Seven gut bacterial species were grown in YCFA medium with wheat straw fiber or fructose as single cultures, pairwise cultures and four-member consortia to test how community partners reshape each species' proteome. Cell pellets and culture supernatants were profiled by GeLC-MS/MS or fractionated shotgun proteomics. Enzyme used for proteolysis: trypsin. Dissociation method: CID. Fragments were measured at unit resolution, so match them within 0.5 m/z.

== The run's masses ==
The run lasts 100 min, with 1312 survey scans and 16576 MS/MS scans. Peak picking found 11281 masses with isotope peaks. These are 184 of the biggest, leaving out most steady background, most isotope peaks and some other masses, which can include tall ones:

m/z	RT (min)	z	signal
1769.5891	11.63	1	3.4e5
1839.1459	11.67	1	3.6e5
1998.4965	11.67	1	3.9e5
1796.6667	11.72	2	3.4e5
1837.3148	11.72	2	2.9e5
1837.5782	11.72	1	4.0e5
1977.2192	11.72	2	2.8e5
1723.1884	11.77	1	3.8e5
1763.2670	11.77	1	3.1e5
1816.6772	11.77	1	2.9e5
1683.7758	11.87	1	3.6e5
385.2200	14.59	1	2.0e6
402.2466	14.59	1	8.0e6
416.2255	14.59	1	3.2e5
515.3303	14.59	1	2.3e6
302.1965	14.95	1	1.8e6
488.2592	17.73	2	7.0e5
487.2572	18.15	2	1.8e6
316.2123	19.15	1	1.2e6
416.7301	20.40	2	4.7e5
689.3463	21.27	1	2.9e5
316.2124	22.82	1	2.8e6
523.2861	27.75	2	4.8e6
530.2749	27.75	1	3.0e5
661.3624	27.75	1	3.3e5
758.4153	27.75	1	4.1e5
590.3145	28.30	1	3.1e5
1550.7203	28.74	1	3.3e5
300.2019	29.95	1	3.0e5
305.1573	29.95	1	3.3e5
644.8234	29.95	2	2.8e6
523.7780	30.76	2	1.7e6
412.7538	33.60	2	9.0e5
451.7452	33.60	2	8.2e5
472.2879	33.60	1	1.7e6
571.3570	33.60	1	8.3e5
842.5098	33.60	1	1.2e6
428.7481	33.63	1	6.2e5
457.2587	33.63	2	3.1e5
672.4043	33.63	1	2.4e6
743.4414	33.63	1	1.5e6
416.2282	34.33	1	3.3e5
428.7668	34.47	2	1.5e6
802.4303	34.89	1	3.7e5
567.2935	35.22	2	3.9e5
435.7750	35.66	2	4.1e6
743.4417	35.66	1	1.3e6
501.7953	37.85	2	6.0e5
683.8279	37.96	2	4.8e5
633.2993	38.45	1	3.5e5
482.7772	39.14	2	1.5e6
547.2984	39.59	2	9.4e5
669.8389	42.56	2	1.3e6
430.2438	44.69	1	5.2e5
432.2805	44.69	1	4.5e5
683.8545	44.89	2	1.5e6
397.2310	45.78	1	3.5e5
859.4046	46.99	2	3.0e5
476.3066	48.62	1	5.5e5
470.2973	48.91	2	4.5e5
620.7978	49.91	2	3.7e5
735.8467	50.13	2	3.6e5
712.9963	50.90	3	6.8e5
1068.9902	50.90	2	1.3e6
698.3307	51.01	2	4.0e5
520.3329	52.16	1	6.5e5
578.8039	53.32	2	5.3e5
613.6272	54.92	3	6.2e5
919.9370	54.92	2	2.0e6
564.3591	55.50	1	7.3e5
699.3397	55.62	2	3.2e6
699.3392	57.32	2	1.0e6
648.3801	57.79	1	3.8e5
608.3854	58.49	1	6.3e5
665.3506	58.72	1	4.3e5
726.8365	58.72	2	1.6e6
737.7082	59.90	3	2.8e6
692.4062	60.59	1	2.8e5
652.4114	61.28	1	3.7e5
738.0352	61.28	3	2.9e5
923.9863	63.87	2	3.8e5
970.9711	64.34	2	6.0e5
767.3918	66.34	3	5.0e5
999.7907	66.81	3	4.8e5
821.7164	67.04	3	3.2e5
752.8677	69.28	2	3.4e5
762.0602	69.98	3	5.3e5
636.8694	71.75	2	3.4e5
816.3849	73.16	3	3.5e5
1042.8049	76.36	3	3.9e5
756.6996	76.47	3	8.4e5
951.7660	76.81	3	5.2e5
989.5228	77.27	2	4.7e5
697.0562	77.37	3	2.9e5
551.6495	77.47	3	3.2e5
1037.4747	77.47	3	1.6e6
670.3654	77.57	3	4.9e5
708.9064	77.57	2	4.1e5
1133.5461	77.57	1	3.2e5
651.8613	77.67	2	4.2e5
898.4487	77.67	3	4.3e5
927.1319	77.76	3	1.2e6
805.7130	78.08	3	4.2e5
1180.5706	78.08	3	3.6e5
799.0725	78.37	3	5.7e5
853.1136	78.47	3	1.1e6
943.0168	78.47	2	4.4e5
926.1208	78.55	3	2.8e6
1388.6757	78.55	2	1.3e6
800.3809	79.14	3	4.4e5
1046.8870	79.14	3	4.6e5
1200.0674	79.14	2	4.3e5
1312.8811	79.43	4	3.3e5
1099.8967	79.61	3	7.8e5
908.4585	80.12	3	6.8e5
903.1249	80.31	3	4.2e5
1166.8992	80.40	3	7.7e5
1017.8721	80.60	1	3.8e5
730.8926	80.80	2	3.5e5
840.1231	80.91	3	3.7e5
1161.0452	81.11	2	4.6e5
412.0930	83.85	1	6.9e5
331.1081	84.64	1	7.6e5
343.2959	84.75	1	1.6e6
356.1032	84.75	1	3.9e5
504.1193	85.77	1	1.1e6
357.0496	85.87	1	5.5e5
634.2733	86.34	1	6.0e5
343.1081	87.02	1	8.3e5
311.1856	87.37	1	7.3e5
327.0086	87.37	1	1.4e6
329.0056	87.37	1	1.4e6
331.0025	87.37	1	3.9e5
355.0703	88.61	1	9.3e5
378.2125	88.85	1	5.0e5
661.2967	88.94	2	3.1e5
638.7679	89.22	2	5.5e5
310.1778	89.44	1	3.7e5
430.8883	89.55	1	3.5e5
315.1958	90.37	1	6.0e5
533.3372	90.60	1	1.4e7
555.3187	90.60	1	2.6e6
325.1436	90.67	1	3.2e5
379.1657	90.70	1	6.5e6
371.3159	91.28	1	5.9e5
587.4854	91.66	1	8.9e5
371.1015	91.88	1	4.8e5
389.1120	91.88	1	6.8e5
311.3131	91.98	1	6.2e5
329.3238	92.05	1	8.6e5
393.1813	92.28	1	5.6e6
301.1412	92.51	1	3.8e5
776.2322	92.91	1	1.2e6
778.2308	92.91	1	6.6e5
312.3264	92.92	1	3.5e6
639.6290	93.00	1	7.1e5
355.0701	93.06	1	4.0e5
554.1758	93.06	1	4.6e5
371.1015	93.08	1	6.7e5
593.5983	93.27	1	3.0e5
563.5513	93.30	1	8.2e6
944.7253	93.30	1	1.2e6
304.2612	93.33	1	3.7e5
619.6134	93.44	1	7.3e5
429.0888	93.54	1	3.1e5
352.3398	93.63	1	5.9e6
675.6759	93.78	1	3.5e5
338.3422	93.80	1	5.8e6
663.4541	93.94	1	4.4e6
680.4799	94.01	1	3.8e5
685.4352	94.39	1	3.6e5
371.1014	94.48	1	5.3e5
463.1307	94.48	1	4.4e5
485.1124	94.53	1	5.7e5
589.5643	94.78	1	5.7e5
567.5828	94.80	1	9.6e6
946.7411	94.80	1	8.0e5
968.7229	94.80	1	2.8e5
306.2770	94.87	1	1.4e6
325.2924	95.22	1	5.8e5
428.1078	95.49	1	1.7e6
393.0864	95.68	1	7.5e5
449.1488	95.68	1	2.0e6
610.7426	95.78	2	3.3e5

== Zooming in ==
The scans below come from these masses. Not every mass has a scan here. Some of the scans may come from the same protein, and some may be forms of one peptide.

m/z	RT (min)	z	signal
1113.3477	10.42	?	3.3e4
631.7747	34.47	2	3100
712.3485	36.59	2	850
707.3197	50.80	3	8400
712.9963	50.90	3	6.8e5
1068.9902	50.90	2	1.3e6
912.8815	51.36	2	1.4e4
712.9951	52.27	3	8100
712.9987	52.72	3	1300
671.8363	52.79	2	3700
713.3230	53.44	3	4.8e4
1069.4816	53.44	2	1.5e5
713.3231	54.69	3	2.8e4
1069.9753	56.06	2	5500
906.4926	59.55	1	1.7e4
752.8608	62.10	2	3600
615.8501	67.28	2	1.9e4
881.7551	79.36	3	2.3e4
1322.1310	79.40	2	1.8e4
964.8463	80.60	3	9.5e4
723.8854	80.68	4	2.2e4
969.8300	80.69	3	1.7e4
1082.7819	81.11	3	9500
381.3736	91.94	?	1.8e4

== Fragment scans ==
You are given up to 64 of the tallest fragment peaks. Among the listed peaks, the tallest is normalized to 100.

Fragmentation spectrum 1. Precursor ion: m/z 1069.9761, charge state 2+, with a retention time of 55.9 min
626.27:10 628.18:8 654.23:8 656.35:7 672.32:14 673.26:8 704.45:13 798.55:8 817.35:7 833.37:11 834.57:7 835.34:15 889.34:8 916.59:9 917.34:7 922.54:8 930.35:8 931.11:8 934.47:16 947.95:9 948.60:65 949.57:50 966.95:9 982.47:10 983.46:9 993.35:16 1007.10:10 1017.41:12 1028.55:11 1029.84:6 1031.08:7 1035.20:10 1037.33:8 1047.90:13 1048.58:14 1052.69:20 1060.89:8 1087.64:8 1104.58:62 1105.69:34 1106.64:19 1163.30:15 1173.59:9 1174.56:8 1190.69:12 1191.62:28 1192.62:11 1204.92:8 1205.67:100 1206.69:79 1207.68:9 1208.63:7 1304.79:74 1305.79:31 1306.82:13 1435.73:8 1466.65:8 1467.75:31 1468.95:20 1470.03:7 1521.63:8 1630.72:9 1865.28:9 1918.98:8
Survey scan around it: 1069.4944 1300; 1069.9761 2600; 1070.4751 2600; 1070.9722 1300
Fragment matches: 704.45 is y7; 948.60 is y9 +N(deam)E; 1104.58 is y11 +GV; 1205.67 is y12 +T; 1304.79 is y13 +V; 1467.75 is y14 +Y; 931.11 is y17(2+) +N(deam)DY; 672.32 is b5; 835.34 is b6 +Y; 934.47 is b7 +V; 1191.62 is b10 +TGV; 1435.73 is b12 +N(deam)E; 1087.64 is y11-NH3; 654.23 is b5-H2O; 817.35 is b6-H2O; 1017.41 is b8-H2O; 1173.59 is b10-H2O; 1060.89 is precursor-H2O(2+); 673.26 is b5 M+1; 949.57 is y9 M+1; 1105.69 is y11 M+1; 1192.62 is b10 M+1; 1206.69 is y12 M+1; 1305.79 is y13 M+1
Best hit: YDN(deam)DYYVTGVN(deam)ESNATALK
Conf.: probable, 85%
Alternative assignments: YDN(deam)DYYVTGVNESN(deam)ATALK (unlikely, 10%)

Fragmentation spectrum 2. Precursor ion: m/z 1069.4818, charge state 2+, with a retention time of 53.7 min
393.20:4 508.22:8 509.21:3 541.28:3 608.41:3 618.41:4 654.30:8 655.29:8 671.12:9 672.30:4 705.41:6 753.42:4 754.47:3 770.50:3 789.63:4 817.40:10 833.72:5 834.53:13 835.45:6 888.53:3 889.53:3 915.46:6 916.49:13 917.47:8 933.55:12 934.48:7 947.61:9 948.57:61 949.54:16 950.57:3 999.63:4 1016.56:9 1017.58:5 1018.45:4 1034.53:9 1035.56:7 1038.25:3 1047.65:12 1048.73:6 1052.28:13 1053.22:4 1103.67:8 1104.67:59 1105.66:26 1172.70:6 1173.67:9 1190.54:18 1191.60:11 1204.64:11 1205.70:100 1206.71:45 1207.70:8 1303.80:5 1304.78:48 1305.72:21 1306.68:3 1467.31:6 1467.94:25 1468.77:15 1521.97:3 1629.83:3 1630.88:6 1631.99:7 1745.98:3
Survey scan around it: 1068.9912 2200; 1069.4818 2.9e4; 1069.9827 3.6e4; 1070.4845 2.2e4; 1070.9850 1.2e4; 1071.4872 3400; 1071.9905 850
Against scan 1, this peptide measures about 0.99 Da lighter. Shared peaks include scan 1's y9, y11, y12, y13 and y14.
Fragment matches: 618.41 is y6; 705.41 is y7 +S; 834.53 is y8 +E; 948.57 is y9 +N; 1047.65 is y10 +V; 1104.67 is y11 +G; 1205.70 is y12 +T; 1304.78 is y13 +V; 1467.94 is y14 +Y; 1630.88 is y15 +Y; 1745.98 is y16 +D; 393.20 is b3 +YDN; 508.22 is b4 +D; 933.55 is b7 +YYV; 1034.53 is b8 +T; 1190.54 is b10 +GV; 654.30 is b5-NH3; 817.40 is b6-NH3; 915.46 is b7-H2O; 916.49 is b7-NH3; 1016.56 is b8-H2O; 1172.70 is b10-H2O; 1173.67 is b10-NH3; 509.21 is b4 M+1; 835.45 is y8 M+1; 917.47 is b7-NH3 M+1; 934.48 is b7 M+1; 949.54 is y9 M+1; 1035.56 is b8 M+1; 1048.73 is y10 M+1; 1105.66 is y11 M+1; 1191.60 is b10 M+1; 1206.71 is y12 M+1; 1305.72 is y13 M+1; 1468.77 is y14 M+1; 1631.99 is y15 M+1
Best hit: YDNDYYVTGVNESN(deam)ATALK
Conf.: possible, 60%
Alternative assignments: YDNDYYVTGVN(deam)ESNATALK (unlikely, 35%)

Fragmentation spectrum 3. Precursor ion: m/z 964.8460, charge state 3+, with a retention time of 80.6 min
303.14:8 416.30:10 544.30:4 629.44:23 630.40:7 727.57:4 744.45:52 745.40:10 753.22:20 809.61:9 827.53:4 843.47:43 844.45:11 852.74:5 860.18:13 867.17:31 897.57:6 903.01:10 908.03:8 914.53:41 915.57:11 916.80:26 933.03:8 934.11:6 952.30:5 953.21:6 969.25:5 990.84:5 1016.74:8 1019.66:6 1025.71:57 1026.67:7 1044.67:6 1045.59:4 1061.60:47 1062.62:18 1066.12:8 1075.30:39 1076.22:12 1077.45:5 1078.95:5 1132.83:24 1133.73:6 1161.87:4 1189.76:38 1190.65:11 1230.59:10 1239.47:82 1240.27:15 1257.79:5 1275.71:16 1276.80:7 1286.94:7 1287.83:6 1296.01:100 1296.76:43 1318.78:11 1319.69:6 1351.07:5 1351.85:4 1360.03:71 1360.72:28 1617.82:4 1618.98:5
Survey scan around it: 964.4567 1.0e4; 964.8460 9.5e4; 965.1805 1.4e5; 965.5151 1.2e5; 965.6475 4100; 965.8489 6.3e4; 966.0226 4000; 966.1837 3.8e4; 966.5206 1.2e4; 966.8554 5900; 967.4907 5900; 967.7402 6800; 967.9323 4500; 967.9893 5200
Fragment matches: 303.14 is y2 +QR; 416.30 is y3 +L; 629.44 is y5 +NV; 744.45 is y6 +D; 843.47 is y7 +V; 914.53 is y8 +A; 1061.60 is y9 +F; 1275.71 is y11 +DV; 852.74 is y14(2+) +EWI; 1019.66 is b10; 1318.78 is b13 +GIE; 753.22 is b14(2+) +W; 1617.82 is b15 +I; 809.61 is b15(2+); 867.17 is b16(2+) +D; 916.80 is b17(2+) +V; 1025.71 is b19(2+) +FA; 1075.30 is b20(2+) +V; 1132.83 is b21(2+) +D; 1239.47 is b23(2+) +NV; 1296.01 is b24(2+) +L; 1360.03 is b25(2+) +Q; 897.57 is y8-NH3; 1044.67 is y9-NH3; 1257.79 is y11-H2O; 1016.74 is b19-H2O(2+); 1066.12 is b20-H2O(2+); 1189.76 is b22(2+) or b12; 1230.59 is b23-H2O(2+) or b23-NH3(2+); 630.40 is y5 M+1; 745.40 is y6 M+1; 844.45 is y7 M+1; 915.57 is y8 M+1; 1045.59 is y9-NH3 M+1; 1062.62 is y9 M+1; 1276.80 is y11 M+1; 1319.69 is b13 M+1; 1618.98 is b15 M+1
Best hit: AGLLDVIHAEGIEWIDVFAVDNVLQR
Conf.: confident, 99%

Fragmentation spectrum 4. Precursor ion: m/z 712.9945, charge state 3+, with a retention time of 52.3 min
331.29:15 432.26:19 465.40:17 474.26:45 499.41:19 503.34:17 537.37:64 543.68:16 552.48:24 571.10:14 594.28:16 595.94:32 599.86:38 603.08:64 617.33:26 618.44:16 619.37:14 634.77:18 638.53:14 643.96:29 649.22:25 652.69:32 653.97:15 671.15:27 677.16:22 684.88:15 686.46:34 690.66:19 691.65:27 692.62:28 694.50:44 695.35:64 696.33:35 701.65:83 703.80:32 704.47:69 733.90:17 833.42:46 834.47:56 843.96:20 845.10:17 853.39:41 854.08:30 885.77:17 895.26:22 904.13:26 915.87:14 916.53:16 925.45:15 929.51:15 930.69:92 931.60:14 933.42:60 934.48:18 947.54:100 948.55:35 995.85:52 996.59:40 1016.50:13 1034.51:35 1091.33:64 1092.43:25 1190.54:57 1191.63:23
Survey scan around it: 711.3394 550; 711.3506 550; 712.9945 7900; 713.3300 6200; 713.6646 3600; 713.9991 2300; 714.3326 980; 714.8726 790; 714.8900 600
Fragment matches: 331.29 is y3 +ALK; 432.26 is y4 +T; 503.34 is y5 +A; 617.33 is y6 +N; 704.47 is y7 +S; 833.42 is y8 +E; 947.54 is y9 +N; 474.26 is y9(2+); 552.48 is y11(2+) +GV; 603.08 is y12(2+) +T; 733.90 is y14(2+) +YV; 671.15 is b5; 834.47 is b6 +Y; 933.42 is b7 +V; 1034.51 is b8 +T; 1190.54 is b10 +GV; 595.94 is b10(2+); 853.39 is b15(2+); 904.13 is b16(2+) +T; 995.85 is b18(2+) +AL; 465.40 is y9-H2O(2+); 1016.50 is b8-H2O; 537.37 is b9-H2O(2+); 652.69 is y13(2+) or b11(2+); 934.48 is b7 M+1; 948.55 is y9 M+1; 1191.63 is b10 M+1
Best hit: YDNDYYVTGVNESNATALK
Conf.: confident, 99%

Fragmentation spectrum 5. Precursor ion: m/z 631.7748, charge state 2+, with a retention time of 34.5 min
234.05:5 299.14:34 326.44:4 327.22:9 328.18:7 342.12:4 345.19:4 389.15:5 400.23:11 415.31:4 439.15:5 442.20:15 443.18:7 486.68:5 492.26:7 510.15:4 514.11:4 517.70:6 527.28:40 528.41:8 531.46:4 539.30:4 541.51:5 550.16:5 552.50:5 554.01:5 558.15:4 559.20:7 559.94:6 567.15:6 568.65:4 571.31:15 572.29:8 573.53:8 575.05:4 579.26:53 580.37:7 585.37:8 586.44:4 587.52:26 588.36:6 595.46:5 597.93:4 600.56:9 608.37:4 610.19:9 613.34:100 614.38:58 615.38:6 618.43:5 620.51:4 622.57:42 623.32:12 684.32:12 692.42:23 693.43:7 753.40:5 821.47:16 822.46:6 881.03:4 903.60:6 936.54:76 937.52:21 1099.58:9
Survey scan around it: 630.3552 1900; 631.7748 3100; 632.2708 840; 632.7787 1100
Fragment matches: 492.26 is y4; 579.26 is y5 +S; 692.42 is y6 +L; 821.47 is y7 +E; 936.54 is y8 +D; 1099.58 is y9 +Y; 327.22 is b2 +YY; 442.20 is b3 +D; 571.31 is b4 +E; 684.32 is b5 +L; 345.19 is y3-H2O; 753.40 is b6-H2O; 299.14 is a2; 622.57 is precursor-H2O(2+); 580.37 is y5 M+1; 693.43 is y6 M+1; 822.46 is y7 M+1; 937.52 is y8 M+1
Best hit: YYDELSEESK
Conf.: confident, 99%

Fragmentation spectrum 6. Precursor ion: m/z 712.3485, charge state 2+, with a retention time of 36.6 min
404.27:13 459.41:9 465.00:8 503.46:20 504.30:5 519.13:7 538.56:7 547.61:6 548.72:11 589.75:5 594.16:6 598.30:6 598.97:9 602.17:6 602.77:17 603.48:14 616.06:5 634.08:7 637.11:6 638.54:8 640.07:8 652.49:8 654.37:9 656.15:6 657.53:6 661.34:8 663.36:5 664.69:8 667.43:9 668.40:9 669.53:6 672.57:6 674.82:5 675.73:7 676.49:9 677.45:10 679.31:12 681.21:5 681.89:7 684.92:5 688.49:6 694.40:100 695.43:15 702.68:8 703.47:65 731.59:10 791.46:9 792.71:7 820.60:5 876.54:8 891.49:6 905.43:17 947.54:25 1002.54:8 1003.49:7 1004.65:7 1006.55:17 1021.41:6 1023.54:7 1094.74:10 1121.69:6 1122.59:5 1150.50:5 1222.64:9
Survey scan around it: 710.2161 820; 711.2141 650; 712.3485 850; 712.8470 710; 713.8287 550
Fragment matches: 404.27 is y4; 503.46 is y5 +V; 731.59 is y7 +EV; 905.43 is y9 +SS; 1006.55 is y10 +T; 1121.69 is y11 +D; 1222.64 is y12 +T; 519.13 is b5; 1002.54 is b10-H2O; 703.47 is precursor-H2O(2+); 504.30 is y5 M+1; 1122.59 is y11 M+1
Best hit: SNTDTSSEVVGSLK
Conf.: confident, 99%

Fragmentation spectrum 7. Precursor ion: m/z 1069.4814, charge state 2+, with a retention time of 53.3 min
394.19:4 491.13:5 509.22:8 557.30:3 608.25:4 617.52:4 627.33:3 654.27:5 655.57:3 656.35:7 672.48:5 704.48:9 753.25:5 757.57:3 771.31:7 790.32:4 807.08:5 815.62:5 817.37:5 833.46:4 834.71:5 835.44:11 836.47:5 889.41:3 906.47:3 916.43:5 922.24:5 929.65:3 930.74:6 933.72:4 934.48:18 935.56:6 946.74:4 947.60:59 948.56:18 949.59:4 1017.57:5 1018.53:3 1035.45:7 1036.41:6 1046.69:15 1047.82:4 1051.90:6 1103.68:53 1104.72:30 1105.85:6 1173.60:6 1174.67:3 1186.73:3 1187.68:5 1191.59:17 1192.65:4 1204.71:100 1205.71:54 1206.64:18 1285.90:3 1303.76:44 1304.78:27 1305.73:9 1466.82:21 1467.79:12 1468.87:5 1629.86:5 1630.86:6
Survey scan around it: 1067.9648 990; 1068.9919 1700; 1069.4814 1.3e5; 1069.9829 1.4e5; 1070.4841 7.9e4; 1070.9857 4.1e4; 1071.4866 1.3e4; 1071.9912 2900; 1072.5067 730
Relative to scan 1, this peptide measures about 0.99 Da lighter. The peaks in common include scan 1's b6, b7, b10 and y7.
Fragment matches: 617.52 is y6; 704.48 is y7 +S; 833.46 is y8 +E; 947.60 is y9 +N; 1046.69 is y10 +V; 1103.68 is y11 +G; 1204.71 is y12 +T; 1303.76 is y13 +V; 1466.82 is y14 +Y; 1629.86 is y15 +Y; 394.19 is b3 +YDN(deam); 509.22 is b4 +D; 835.44 is b6 +YY; 934.48 is b7 +V; 1035.45 is b8 +T; 1191.59 is b10 +GV; 929.65 is y9-H2O; 1186.73 is y12-H2O; 1187.68 is y12-NH3; 1285.90 is y13-H2O; 654.27 is b5-H2O; 817.37 is b6-H2O; 916.43 is b7-H2O; 1017.57 is b8-H2O; 1173.60 is b10-H2O; 906.47 is a7; 836.47 is b6 M+1; 935.56 is b7 M+1; 948.56 is y9 M+1; 1047.82 is y10 M+1; 1104.72 is y11 M+1; 1192.65 is b10 M+1; 1205.71 is y12 M+1; 1304.78 is y13 M+1; 1467.79 is y14 M+1
Best hit: YDN(deam)DYYVTGVNESNATALK
Conf.: probable, 95%

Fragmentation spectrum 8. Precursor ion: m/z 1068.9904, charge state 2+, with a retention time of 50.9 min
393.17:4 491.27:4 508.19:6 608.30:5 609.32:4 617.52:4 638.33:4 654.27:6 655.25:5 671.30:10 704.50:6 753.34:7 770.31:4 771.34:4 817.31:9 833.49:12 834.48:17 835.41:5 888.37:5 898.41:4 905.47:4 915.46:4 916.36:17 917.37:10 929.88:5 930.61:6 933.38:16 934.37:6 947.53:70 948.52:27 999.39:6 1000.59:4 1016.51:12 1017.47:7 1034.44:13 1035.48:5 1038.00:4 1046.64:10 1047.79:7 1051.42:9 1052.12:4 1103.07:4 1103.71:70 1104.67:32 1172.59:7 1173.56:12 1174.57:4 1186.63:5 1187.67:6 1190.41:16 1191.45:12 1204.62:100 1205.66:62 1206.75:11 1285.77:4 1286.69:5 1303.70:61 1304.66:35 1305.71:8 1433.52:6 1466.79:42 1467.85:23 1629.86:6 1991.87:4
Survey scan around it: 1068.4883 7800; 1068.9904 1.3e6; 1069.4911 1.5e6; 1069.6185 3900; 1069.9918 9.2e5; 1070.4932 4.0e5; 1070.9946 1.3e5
The same neutral mass as scan 4, at another charge. The peaks in common include scan 4's b6, b7, b8, b10, y6, y7, y8 and y9.
Fragment matches: 617.52 is y6; 704.50 is y7 +S; 833.49 is y8 +E; 947.53 is y9 +N; 1046.64 is y10 +V; 1103.71 is y11 +G; 1204.62 is y12 +T; 1303.70 is y13 +V; 1466.79 is y14 +Y; 1629.86 is y15 +Y; 393.17 is b3 +YDN; 508.19 is b4 +D; 671.30 is b5 +Y; 834.48 is b6 +Y; 933.38 is b7 +V; 1034.44 is b8 +T; 1190.41 is b10 +GV; 1433.52 is b12 +NE; 1186.63 is y12-H2O; 1187.67 is y12-NH3; 1285.77 is y13-H2O; 491.27 is b4-NH3; 654.27 is b5-NH3; 817.31 is b6-NH3; 915.46 is b7-H2O; 916.36 is b7-NH3; 1016.51 is b8-H2O; 1172.59 is b10-H2O; 1173.56 is b10-NH3; 905.47 is a7; 835.41 is b6 M+1; 917.37 is b7-NH3 M+1; 934.37 is b7 M+1; 948.52 is y9 M+1; 1035.48 is b8 M+1; 1047.79 is y10 M+1; 1104.67 is y11 M+1; 1174.57 is b10-NH3 M+1; 1191.45 is b10 M+1; 1205.66 is y12 M+1; 1467.85 is y14 M+1
Best hit: YDNDYYVTGVNESNATALK
Conf.: confident, 99%

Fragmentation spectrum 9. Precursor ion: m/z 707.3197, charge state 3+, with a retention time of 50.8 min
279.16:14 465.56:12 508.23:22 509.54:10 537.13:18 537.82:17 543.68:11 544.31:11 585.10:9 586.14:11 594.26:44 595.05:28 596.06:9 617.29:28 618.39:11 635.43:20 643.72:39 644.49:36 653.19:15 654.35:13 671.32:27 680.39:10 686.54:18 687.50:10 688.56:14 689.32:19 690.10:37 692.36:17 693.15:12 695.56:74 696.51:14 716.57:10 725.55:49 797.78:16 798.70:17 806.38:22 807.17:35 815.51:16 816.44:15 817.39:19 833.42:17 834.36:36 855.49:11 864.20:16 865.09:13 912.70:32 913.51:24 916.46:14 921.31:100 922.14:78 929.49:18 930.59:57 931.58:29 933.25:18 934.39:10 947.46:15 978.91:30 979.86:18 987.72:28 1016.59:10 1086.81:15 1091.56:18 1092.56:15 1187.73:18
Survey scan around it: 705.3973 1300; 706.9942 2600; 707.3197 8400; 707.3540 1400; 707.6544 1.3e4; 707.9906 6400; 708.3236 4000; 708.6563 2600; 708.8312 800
Relative to scan 4, this peptide measures about 17.02 Da lighter. Recurring here: that scan's b5, b6, y6 and y8. Moved by the same mass, divided by the ion's charge: that scan's b18(2+) to 987.72, y9 to 930.59, y12(2+) to 594.26, y14(2+) to 725.55.
Fragment matches: 617.29 is y6; 833.42 is y8 +ES; 930.59 is y9 +N(-nh3); 1187.73 is y12 +TGV; 594.26 is y12(2+); 643.72 is y13(2+) +V; 725.55 is y14(2+) +Y; 807.17 is y15(2+) +Y; 921.31 is y17(2+) +ND; 978.91 is y18(2+) +D; 279.16 is b2 +YD; 508.23 is b4 +ND; 671.32 is b5 +Y; 834.36 is b6 +Y; 1091.56 is b9 +VTG; 987.72 is b18(2+); 815.51 is y8-H2O; 817.39 is b6-NH3; 806.38 is a6; 618.39 is y6 M+1; 931.58 is y9 M+1; 1092.56 is b9 M+1
Best hit: YDNDYYVTGVN(-nh3)ESNATALK
Conf.: likely, 70%

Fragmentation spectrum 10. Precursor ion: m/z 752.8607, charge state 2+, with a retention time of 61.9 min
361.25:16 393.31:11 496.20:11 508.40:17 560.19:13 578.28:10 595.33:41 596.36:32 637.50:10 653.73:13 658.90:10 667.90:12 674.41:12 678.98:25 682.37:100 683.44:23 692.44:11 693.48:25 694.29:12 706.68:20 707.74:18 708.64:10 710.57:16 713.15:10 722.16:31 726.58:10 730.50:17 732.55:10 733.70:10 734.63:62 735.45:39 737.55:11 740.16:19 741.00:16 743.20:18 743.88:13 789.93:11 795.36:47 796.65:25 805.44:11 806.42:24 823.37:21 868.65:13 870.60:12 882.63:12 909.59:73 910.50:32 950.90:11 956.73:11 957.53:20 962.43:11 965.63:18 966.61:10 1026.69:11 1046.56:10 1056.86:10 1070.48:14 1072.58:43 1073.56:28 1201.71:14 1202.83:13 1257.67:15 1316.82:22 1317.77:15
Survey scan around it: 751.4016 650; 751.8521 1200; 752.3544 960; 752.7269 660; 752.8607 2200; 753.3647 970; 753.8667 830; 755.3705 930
Fragment matches: 361.25 is y3 +ITK; 508.40 is y4 +F; 595.33 is y5 +S; 682.37 is y6 +S; 795.36 is y7 +L; 909.59 is y8 +N; 1072.58 is y9 +Y; 1201.71 is y10 +E; 1316.82 is y11 +D; 658.90 is y11(2+); 823.37 is b7; 1257.67 is b11; 805.44 is b7-H2O; 806.42 is b7-NH3; 578.28 is b5-H2O or y5-NH3; 743.88 is precursor-H2O(2+); 683.44 is y6 M+1; 910.50 is y8 M+1; 1073.56 is y9 M+1; 1202.83 is y10 M+1; 1317.77 is y11 M+1
Best hit: TSDEYNLSSFITK
Conf.: confident, 99%

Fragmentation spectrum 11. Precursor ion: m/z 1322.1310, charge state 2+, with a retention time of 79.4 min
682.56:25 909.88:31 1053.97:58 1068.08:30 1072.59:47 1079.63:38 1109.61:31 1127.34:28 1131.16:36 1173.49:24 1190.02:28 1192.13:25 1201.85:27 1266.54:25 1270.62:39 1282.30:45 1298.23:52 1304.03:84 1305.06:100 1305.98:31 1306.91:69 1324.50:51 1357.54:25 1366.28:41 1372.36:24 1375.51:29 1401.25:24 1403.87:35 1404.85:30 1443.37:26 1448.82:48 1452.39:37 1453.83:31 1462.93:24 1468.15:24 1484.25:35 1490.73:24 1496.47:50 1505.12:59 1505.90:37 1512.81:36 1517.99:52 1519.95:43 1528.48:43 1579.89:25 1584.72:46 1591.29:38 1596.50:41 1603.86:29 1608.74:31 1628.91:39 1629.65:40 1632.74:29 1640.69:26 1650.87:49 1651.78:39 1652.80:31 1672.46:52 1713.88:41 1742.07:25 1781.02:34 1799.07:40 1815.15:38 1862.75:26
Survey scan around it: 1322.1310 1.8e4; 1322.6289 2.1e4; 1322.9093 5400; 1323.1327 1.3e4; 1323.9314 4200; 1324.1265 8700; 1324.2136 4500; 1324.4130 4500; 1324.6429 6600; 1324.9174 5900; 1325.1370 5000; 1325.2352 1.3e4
Compared with scan 10, the neutral mass is about 1138.54 Da heavier. Recurring here: that scan's y6, y9 and y10.
Fragment matches: 682.56 is y6; 1072.59 is y9 +YNL; 1201.85 is y10 +E; 1403.87 is y12 +SD; 1799.07 is y15 +FFT; 1404.85 is y12 M+1
Best hit: VTTEWVEFFTSDEYNLSSFITK
Conf.: probable, 90%

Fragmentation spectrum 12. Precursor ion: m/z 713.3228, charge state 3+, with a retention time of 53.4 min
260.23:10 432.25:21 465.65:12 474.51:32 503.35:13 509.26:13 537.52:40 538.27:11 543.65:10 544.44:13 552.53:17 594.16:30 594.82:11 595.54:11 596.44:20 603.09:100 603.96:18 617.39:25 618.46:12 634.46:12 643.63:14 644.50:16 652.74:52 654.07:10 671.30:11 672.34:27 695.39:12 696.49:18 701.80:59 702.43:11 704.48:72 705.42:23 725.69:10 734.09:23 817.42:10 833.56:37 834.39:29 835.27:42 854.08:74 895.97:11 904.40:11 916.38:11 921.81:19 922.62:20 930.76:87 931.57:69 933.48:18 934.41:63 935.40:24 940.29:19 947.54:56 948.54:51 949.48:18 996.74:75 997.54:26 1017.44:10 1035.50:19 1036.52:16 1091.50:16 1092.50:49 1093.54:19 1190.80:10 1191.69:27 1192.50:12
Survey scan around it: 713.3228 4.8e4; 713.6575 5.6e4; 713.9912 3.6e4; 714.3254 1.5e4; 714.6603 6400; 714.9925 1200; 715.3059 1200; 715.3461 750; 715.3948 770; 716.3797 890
Same neutral mass as scan 7, at another charge and at about the same time. Recurring here: that scan's b6, b7, b8, b10, y6, y7, y8 and y9.
Fragment matches: 260.23 is y2 +LK; 432.25 is y4 +TA; 503.35 is y5 +A; 617.39 is y6 +N; 704.48 is y7 +S; 833.56 is y8 +E; 947.54 is y9 +N; 474.51 is y9(2+); 552.53 is y11(2+) +GV; 603.09 is y12(2+) +T; 652.74 is y13(2+) +V; 734.09 is y14(2+) +Y; 930.76 is y17(2+) +N(deam)DY; 509.26 is b4; 672.34 is b5 +Y; 835.27 is b6 +Y; 934.41 is b7 +V; 1035.50 is b8 +T; 1092.50 is b9 +G; 1191.69 is b10 +V; 596.44 is b10(2+); 854.08 is b15(2+); 904.40 is b16(2+) +T; 940.29 is b17(2+) +A; 996.74 is b18(2+) +L; 817.42 is b6-H2O; 916.38 is b7-H2O; 1017.44 is b8-H2O; 618.46 is y6 M+1; 705.42 is y7 M+1; 935.40 is b7 M+1; 1093.54 is b9 M+1; 1192.50 is b10 M+1
Best hit: YDN(deam)DYYVTGVNESNATALK
Conf.: probable, 90%

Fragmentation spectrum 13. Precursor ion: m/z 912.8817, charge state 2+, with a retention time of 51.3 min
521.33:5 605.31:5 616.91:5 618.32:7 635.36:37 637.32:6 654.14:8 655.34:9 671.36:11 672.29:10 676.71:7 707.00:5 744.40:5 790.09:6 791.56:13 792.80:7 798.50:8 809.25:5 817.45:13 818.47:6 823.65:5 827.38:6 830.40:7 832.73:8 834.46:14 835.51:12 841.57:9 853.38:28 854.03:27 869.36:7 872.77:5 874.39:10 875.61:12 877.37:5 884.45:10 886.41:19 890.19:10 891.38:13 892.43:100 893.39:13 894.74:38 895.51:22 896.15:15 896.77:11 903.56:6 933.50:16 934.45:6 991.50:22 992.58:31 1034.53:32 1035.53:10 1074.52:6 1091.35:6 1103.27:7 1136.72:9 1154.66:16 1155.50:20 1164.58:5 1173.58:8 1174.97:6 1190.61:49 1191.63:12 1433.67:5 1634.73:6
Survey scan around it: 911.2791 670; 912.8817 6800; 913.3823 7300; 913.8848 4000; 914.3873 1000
Relative to scan 4, this peptide measures about 312.21 Da lighter. Recurring here: scan 4's b5, b6, b7, b8 and b10. Shifted by that mass: that scan's y8 to 521.33 (y5 here), y9 to 635.36 (y6 here).
Fragment matches: 521.33 is y5; 635.36 is y6 +N; 791.56 is y8 +GV; 892.43 is y9 +T; 991.50 is y10 +V; 1154.66 is y11 +Y; 671.36 is b5; 834.46 is b6 +Y; 933.50 is b7 +V; 1034.53 is b8 +T; 1190.61 is b10 +GV; 1433.67 is b12 +NE; 1634.73 is b14 +SN; 618.32 is y6-NH3; 1136.72 is y11-H2O; 817.45 is b6-NH3; 1074.52 is b9-NH3; 1173.58 is b10-NH3; 818.47 is b6-NH3 M+1; 893.39 is y9 M+1; 934.45 is b7 M+1; 1035.53 is b8 M+1; 1191.63 is b10 M+1
Best hit: YDNDYYVTGVNESNAT
Conf.: confident, 99%

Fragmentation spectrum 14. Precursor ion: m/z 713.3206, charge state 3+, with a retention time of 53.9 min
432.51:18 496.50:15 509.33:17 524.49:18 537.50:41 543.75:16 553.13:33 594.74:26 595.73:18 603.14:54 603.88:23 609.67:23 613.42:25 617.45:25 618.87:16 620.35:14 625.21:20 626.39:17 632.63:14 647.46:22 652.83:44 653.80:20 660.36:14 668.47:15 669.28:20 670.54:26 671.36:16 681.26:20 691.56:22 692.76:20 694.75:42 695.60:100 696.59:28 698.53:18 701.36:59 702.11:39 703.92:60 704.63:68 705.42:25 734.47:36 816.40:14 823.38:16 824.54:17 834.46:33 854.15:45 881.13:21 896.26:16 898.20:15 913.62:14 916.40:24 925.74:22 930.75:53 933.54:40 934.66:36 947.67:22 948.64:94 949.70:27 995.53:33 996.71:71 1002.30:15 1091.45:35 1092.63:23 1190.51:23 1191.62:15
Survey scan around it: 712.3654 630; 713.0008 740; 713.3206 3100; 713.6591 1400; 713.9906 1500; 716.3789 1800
The same precursor as scan 12 and at about the same time. A modification may sit on another residue here, which would move the fragments between the two sites. Recurring here: that scan's b15(2+), b18(2+), y4, y6, y7, y13(2+), y14(2+) and y17(2+).
Fragment matches: 432.51 is y4; 617.45 is y6 +NA; 704.63 is y7 +S; 948.64 is y9 +N(deam)E; 524.49 is y10(2+) +V; 553.13 is y11(2+) +G; 652.83 is y13(2+) +VT; 734.47 is y14(2+) +Y; 930.75 is y17(2+) +NDY; 834.46 is b6; 933.54 is b7 +V; 1091.45 is b9 +TG; 1190.51 is b10 +V; 854.15 is b15(2+); 996.71 is b18(2+) +TAL; 916.40 is b7-NH3; 537.50 is b9-H2O(2+); 949.70 is y9 M+1; 1092.63 is b9 M+1; 1191.62 is b10 M+1
Best hit: YDNDYYVTGVN(deam)ESNATALK
Conf.: possible, 60%
Alternative assignments: YDNDYYVTGVNESN(deam)ATALK (unlikely, 30%)

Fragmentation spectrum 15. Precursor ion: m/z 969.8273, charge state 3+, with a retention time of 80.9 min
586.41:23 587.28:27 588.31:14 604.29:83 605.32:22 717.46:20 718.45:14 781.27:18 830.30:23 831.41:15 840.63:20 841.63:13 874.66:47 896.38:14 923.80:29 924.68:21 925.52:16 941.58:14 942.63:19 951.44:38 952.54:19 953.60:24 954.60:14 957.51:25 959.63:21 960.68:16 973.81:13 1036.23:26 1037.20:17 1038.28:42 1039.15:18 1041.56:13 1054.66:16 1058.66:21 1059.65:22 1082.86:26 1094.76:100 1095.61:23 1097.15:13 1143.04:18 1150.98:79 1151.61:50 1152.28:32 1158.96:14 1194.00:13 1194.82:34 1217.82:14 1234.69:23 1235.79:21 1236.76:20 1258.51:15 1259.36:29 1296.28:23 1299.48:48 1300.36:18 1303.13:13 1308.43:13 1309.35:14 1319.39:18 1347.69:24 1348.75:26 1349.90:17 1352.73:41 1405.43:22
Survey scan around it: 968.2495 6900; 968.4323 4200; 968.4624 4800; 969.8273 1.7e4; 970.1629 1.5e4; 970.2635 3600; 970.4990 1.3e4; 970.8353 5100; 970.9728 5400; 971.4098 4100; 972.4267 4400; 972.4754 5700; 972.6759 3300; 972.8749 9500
Fragment matches: 1058.66 is y10; 1038.28 is y19(2+); 1347.69 is y24(2+); 1094.76 is b19(2+); 1041.56 is y10-NH3
Best hit: LVEQFTLDEDDFILGIIPEADSKNGK as its M+1 isotope
Conf.: possible, 40%

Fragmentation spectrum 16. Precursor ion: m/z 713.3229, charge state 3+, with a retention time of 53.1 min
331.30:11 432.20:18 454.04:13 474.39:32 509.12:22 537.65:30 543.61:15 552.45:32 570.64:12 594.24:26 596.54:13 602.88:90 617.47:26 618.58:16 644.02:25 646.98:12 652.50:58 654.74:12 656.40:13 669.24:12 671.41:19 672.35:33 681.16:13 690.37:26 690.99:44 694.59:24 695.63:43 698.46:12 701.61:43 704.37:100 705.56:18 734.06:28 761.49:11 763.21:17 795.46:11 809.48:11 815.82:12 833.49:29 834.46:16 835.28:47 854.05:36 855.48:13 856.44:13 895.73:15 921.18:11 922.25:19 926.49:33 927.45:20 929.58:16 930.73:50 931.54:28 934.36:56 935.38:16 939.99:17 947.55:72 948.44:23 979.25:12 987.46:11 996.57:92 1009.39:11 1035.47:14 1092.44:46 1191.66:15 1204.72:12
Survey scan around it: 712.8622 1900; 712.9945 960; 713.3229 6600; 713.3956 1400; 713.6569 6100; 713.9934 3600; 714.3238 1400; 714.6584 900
The same precursor as scan 12 and at about the same time. The peaks in common include scan 12's y8, y9, y9(2+), y11(2+), y12(2+), y13(2+), y14(2+) and y17(2+).
Fragment matches: 331.30 is y3 +ALK; 432.20 is y4 +T; 617.47 is y6 +NA; 704.37 is y7 +S; 833.49 is y8 +E; 947.55 is y9 +N; 474.39 is y9(2+); 552.45 is y11(2+) +GV; 1204.72 is y12 +T; 602.88 is y12(2+); 652.50 is y13(2+) +V; 734.06 is y14(2+) +Y; 930.73 is y17(2+) +N(deam)DY; 509.12 is b4; 672.35 is b5 +Y; 835.28 is b6 +Y; 934.36 is b7 +V; 1035.47 is b8 +T; 1092.44 is b9 +G; 1191.66 is b10 +V; 596.54 is b10(2+); 761.49 is b13(2+) +NES; 854.05 is b15(2+) +NA; 939.99 is b17(2+) +TA; 996.57 is b18(2+) +L; 537.65 is b9-H2O(2+); 809.48 is b14-H2O(2+); 705.56 is y7 M+1; 834.46 is y8 M+1; 935.38 is b7 M+1; 948.44 is y9 M+1
Best hit: YDN(deam)DYYVTGVNESNATALK
Conf.: probable, 90%

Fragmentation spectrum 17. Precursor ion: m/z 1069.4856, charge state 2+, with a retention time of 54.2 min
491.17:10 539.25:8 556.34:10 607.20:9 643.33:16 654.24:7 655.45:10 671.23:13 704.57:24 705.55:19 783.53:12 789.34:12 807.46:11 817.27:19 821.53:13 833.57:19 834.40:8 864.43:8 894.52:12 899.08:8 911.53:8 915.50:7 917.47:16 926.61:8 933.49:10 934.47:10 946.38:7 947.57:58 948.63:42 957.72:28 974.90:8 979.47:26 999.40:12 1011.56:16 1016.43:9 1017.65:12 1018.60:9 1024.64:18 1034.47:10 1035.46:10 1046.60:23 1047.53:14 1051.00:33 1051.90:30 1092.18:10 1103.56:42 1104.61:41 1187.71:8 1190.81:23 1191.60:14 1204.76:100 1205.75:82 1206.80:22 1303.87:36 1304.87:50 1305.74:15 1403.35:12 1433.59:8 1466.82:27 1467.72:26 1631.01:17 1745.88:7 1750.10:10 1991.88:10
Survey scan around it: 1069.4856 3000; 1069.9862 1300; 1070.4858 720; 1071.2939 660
Relative to scan 1, this peptide measures about 0.98 Da lighter. Recurring here: scan 1's y7, y9, y12 and y13.
Fragment matches: 704.57 is y7; 833.57 is y8 +E; 948.63 is y9 +N(deam); 1205.75 is y12 +TGV; 1304.87 is y13 +V; 1631.01 is y15 +YY; 1745.88 is y16 +D; 671.23 is b5; 933.49 is b7 +YV; 1034.47 is b8 +T; 1190.81 is b10 +GV; 1991.88 is b18; 1187.71 is y12-H2O; 491.17 is b4-NH3; 654.24 is b5-NH3; 817.27 is b6-NH3; 915.50 is b7-H2O; 1016.43 is b8-H2O; 1017.65 is b8-NH3; 643.33 is a5; 1018.60 is b8-NH3 M+1; 1206.80 is y12 M+1
Best hit: YDNDYYVTGVN(deam)ESNATALK
Conf.: likely, 75%
Alternative assignments: YDNDYYVTGVNESNATALK as its M+1 isotope (unlikely, 5%); YDNDYYVTGVNESN(deam)ATALK (unlikely, 5%)

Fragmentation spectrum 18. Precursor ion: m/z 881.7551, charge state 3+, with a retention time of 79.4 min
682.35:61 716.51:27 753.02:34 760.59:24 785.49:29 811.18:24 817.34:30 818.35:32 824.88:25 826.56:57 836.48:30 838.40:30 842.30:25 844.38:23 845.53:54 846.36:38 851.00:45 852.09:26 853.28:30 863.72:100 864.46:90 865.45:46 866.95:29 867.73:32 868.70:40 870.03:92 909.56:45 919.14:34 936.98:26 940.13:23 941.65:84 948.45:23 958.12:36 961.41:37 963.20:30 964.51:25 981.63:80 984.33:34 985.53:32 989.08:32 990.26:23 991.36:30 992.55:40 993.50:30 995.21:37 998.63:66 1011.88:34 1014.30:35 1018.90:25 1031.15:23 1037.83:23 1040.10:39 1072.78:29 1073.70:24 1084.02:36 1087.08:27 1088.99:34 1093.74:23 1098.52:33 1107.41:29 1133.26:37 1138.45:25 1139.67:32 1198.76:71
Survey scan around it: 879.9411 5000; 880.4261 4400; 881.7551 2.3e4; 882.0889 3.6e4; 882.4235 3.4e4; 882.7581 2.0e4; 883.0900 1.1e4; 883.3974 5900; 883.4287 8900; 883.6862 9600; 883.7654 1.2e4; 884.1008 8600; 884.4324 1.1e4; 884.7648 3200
Relative to scan 10, this peptide measures about 1138.54 Da heavier. Recurring here: that scan's y6, y8 and y9.
Fragment matches: 682.35 is y6; 909.56 is y8 +NL; 1072.78 is y9 +Y; 753.02 is y13(2+); 826.56 is y14(2+) +F; 1014.30 is y17(2+) +VEF; 1107.41 is y18(2+) +W; 716.51 is b6; 845.53 is b7 +E; 992.55 is b8 +F; 1139.67 is b9 +F; 981.63 is b16(2+); 1198.76 is b20(2+); 964.51 is y16(2+) or a8; 846.36 is b7 M+1; 993.50 is b8 M+1; 1073.70 is y9 M+1
Best hit: VTTEWVEFFTSDEYNLSSFITK
Conf.: probable, 90%

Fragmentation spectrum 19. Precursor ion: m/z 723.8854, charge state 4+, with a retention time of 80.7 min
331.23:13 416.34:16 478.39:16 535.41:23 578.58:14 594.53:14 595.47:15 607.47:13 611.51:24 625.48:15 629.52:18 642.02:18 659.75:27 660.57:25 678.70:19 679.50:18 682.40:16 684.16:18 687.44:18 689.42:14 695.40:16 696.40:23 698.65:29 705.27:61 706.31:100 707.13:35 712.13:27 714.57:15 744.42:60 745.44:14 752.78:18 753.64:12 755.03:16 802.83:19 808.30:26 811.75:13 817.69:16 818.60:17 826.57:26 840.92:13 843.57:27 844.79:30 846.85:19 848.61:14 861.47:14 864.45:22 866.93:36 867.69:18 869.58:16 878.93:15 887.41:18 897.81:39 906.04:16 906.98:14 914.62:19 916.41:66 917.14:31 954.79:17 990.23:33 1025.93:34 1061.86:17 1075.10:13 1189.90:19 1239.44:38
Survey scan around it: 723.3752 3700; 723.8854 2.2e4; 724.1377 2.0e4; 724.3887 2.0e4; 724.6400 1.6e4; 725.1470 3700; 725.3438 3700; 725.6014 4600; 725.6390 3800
Same neutral mass as scan 3, at another charge and at about the same time. The peaks in common include that scan's b19(2+), b20(2+), b23(2+), y3, y5, y6, y7 and y8.
Fragment matches: 416.34 is y3 +LQR; 629.52 is y5 +NV; 744.42 is y6 +D; 843.57 is y7 +V; 914.62 is y8 +A; 682.40 is b7; 595.47 is b12(2+); 866.93 is b16(2+); 990.23 is b18(2+) +VF; 1025.93 is b19(2+) +A; 1075.10 is b20(2+) +V; 1239.44 is b23(2+) +DNV; 826.57 is y7-NH3; 1189.90 is b22(2+) or b12; 745.44 is y6 M+1
Best hit: AGLLDVIHAEGIEWIDVFAVDNVLQR
Conf.: confident, 99%

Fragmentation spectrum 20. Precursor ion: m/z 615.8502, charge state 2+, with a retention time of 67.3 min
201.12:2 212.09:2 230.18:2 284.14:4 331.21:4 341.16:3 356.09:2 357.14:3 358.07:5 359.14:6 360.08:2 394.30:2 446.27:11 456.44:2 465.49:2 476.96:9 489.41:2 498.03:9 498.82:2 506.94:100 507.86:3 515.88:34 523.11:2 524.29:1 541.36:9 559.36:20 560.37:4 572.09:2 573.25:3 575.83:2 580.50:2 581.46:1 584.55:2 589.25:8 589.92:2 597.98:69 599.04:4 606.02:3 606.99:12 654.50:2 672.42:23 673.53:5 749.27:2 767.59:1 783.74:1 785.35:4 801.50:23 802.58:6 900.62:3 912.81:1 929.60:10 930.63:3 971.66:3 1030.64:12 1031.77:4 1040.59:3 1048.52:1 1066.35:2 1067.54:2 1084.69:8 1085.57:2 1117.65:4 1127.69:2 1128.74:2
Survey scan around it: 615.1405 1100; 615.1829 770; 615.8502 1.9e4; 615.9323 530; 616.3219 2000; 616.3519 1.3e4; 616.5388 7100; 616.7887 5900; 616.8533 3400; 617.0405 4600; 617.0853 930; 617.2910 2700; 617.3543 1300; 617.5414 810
Fragment matches: 331.21 is y3 +AIK; 446.27 is y4 +D; 801.50 is y7 +EII; 929.60 is y8 +Q; 1030.64 is y9 +T; 515.88 is y9(2+); 1117.65 is y10 +S; 785.35 is b7; 900.62 is b8 +D; 971.66 is b9 +A; 1084.69 is b10 +I; 506.94 is y9-H2O(2+); 284.14 is b3-H2O; 541.36 is y5-H2O or b5-H2O; 559.36 is y5 or b5; 672.42 is y6 or b6; 606.99 is precursor-H2O(2+); 802.58 is y7 M+1; 930.63 is y8 M+1; 1031.77 is y9 M+1; 1085.57 is b10 M+1
Best hit: LSTQEIIDAIK
Conf.: confident, 99%

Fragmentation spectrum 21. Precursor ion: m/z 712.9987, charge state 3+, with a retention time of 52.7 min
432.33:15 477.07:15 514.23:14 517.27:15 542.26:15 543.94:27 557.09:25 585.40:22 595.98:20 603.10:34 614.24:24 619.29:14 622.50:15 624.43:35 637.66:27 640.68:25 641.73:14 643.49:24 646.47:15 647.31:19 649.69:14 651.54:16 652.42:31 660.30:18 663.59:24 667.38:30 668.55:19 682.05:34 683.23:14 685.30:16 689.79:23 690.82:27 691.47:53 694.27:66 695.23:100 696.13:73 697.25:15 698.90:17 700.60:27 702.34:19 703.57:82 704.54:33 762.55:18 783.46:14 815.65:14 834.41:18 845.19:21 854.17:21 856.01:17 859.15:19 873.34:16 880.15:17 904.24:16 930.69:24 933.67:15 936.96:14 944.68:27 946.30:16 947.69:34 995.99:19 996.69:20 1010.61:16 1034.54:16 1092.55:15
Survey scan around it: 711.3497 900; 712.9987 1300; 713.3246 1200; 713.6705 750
The same neutral mass as scan 8, in a different charge state, but 2 min later. The peaks in common include that scan's b6, b8 and y9.
Fragment matches: 432.33 is y4; 947.69 is y9; 603.10 is y12(2+) +TGV; 652.42 is y13(2+) +V; 815.65 is y15(2+) +YY; 834.41 is b6; 1034.54 is b8 +VT; 595.98 is b10(2+) +GV; 995.99 is b18(2+)
Best hit: YDNDYYVTGVNESNATALK
Conf.: probable, 90%

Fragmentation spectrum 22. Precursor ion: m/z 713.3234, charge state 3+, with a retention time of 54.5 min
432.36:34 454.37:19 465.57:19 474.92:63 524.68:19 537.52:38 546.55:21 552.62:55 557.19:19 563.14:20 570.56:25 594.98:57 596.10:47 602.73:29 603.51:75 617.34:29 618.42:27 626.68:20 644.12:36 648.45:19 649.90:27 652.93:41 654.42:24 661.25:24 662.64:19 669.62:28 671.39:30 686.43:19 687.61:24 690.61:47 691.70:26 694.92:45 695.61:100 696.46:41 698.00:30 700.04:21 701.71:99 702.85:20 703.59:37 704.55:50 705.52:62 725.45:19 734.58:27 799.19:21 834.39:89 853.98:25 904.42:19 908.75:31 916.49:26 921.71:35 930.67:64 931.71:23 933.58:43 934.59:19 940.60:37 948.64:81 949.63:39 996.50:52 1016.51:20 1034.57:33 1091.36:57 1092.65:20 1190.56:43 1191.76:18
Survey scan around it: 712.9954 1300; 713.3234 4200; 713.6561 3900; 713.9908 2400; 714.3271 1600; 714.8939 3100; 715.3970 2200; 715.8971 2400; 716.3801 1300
Same precursor as scan 16. A modification may sit on another residue here, which would move the fragments between the two sites. The peaks in common include that scan's b15(2+), b18(2+), y4, y6, y7, y13(2+) and y17(2+).
Fragment matches: 432.36 is y4; 617.34 is y6 +NA; 704.55 is y7 +S; 948.64 is y9 +N(deam)E; 474.92 is y9(2+); 524.68 is y10(2+) +V; 603.51 is y12(2+) +TG; 652.93 is y13(2+) +V; 734.58 is y14(2+) +Y; 930.67 is y17(2+) +NDY; 671.39 is b5; 834.39 is b6 +Y; 933.58 is b7 +V; 1034.57 is b8 +T; 546.55 is b9(2+) +G; 1190.56 is b10 +V; 853.98 is b15(2+); 904.42 is b16(2+) +T; 996.50 is b18(2+) +AL; 686.43 is y7-H2O; 916.49 is b7-NH3; 1016.51 is b8-H2O; 537.52 is b9-H2O(2+); 934.59 is b7 M+1; 949.63 is y9 M+1; 1191.76 is b10 M+1
Best hit: YDNDYYVTGVN(deam)ESNATALK
Conf.: possible, 60%
Alternative assignments: YDNDYYVTGVNESN(deam)ATALK (unlikely, 35%)

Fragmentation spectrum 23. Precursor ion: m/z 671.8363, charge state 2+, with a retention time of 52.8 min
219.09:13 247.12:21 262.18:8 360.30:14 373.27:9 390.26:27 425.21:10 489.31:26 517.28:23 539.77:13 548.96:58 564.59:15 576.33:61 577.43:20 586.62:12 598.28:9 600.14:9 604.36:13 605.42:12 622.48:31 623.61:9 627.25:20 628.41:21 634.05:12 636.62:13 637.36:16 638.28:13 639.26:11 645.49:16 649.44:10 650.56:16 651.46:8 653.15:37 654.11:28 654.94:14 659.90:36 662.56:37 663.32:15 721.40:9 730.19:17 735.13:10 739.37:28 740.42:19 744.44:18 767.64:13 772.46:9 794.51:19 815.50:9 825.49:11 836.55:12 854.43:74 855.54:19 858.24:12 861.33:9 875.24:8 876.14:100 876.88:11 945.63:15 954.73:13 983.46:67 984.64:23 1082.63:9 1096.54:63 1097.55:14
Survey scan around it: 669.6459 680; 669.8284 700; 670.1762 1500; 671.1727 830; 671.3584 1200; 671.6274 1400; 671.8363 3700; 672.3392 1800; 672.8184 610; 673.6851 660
Fragment matches: 262.18 is y2 +SR; 390.26 is y3 +Q; 576.33 is y5 +SV; 739.37 is y6 +Y; 854.43 is y7 +D; 983.46 is y8 +E; 1096.54 is y9 +L; 548.96 is y9(2+); 622.48 is y10(2+) +F; 247.12 is b2 +VF; 360.30 is b3 +L; 604.36 is b5 +ED; 721.40 is y6-H2O; 219.09 is a2; 489.31 is y4 or b4; 662.56 is precursor-H2O(2+); 577.43 is y5 M+1; 855.54 is y7 M+1; 984.64 is y8 M+1; 1097.55 is y9 M+1
Best hit: VFLEDYSVQSR
Conf.: confident, 99%

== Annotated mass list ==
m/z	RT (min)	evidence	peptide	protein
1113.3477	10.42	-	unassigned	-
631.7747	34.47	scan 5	YYDELSEESK	UDP-N-acetylglucosamine/UDP-N-acetylgalactosamine diphosphorylase (A0A1M6BYT4)
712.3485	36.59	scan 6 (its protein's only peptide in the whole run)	SNTDTSSEVVGSLK	Uncharacterized conserved protein YgiM, contains N-terminal SH3 domain, DUF1202 family (A0A1M6BDZ8) (rests on one peptide)
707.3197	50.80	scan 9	YDNDYYVTGVN(-nh3)ESNATALK (uncertain)	LPXTG-motif cell wall anchor domain-containing protein/fimbrial isopeptide formation D2 domain-containing protein (A0A1M5YIL5), if the peptide is right
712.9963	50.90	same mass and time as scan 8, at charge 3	YDNDYYVTGVNESNATALK	LPXTG-motif cell wall anchor domain-containing protein/fimbrial isopeptide formation D2 domain-containing protein (A0A1M5YIL5)
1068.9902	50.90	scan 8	YDNDYYVTGVNESNATALK	LPXTG-motif cell wall anchor domain-containing protein/fimbrial isopeptide formation D2 domain-containing protein (A0A1M5YIL5)
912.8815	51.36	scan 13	YDNDYYVTGVNESNAT	LPXTG-motif cell wall anchor domain-containing protein/fimbrial isopeptide formation D2 domain-containing protein (A0A1M5YIL5)
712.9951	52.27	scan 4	YDNDYYVTGVNESNATALK	LPXTG-motif cell wall anchor domain-containing protein/fimbrial isopeptide formation D2 domain-containing protein (A0A1M5YIL5)
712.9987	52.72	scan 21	YDNDYYVTGVNESNATALK	LPXTG-motif cell wall anchor domain-containing protein/fimbrial isopeptide formation D2 domain-containing protein (A0A1M5YIL5)
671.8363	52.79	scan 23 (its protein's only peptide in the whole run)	VFLEDYSVQSR	Ech hydrogenase subunit E (A0A1M5YLT3) (rests on one peptide)
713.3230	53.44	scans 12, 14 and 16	YDN(deam)DYYVTGVNESNATALK	LPXTG-motif cell wall anchor domain-containing protein/fimbrial isopeptide formation D2 domain-containing protein (A0A1M5YIL5)
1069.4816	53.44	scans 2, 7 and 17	YDN(deam)DYYVTGVNESNATALK	LPXTG-motif cell wall anchor domain-containing protein/fimbrial isopeptide formation D2 domain-containing protein (A0A1M5YIL5)
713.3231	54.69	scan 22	YDNDYYVTGVN(deam)ESNATALK (site uncertain)	LPXTG-motif cell wall anchor domain-containing protein/fimbrial isopeptide formation D2 domain-containing protein (A0A1M5YIL5)
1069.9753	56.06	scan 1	YDN(deam)DYYVTGVN(deam)ESNATALK (site uncertain)	LPXTG-motif cell wall anchor domain-containing protein/fimbrial isopeptide formation D2 domain-containing protein (A0A1M5YIL5)
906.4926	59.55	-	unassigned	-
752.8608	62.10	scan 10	TSDEYNLSSFITK	LPXTG-motif cell wall anchor domain-containing protein/fimbrial isopeptide formation D2 domain-containing protein (A0A1M5YIL5)
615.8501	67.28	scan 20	LSTQEIIDAIK	rplL
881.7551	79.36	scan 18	VTTEWVEFFTSDEYNLSSFITK	LPXTG-motif cell wall anchor domain-containing protein/fimbrial isopeptide formation D2 domain-containing protein (A0A1M5YIL5)
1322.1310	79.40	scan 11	VTTEWVEFFTSDEYNLSSFITK	LPXTG-motif cell wall anchor domain-containing protein/fimbrial isopeptide formation D2 domain-containing protein (A0A1M5YIL5)
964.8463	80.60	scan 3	AGLLDVIHAEGIEWIDVFAVDNVLQR	UDP-N-acetylglucosamine/UDP-N-acetylgalactosamine diphosphorylase (A0A1M6BYT4)
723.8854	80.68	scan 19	AGLLDVIHAEGIEWIDVFAVDNVLQR	UDP-N-acetylglucosamine/UDP-N-acetylgalactosamine diphosphorylase (A0A1M6BYT4)
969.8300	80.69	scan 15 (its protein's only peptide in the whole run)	LVEQFTLDEDDFILGIIPEADSKNGK as its M+1 isotope (only a guess)	Capsular polysaccharide biosynthesis protein (A0A1M5YM33), if the peptide is right (rests on one peptide)
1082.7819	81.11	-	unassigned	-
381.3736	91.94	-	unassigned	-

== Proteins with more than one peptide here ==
- Scans 1, 2, 4, 7, 8, 10, 11, 12, 13, 14, 16, 17, 18, 21 and 22: 4 peptides of LPXTG-motif cell wall anchor domain-containing protein/fimbrial isopeptide formation D2 domain-containing protein (SAMN02745229_01516, A0A1M5YIL5, Butyrivibrio fibrisolvens). These scans cover residues 77-117 of its 520 residues. Scan 9 may belong here too.
- Scans 3, 5 and 19: 2 peptides of UDP-N-acetylglucosamine/UDP-N-acetylgalactosamine diphosphorylase (SAMN02745229_03252, A0A1M6BYT4, Butyrivibrio fibrisolvens). These scans cover residues 21-30 and 216-241 of its 409 residues.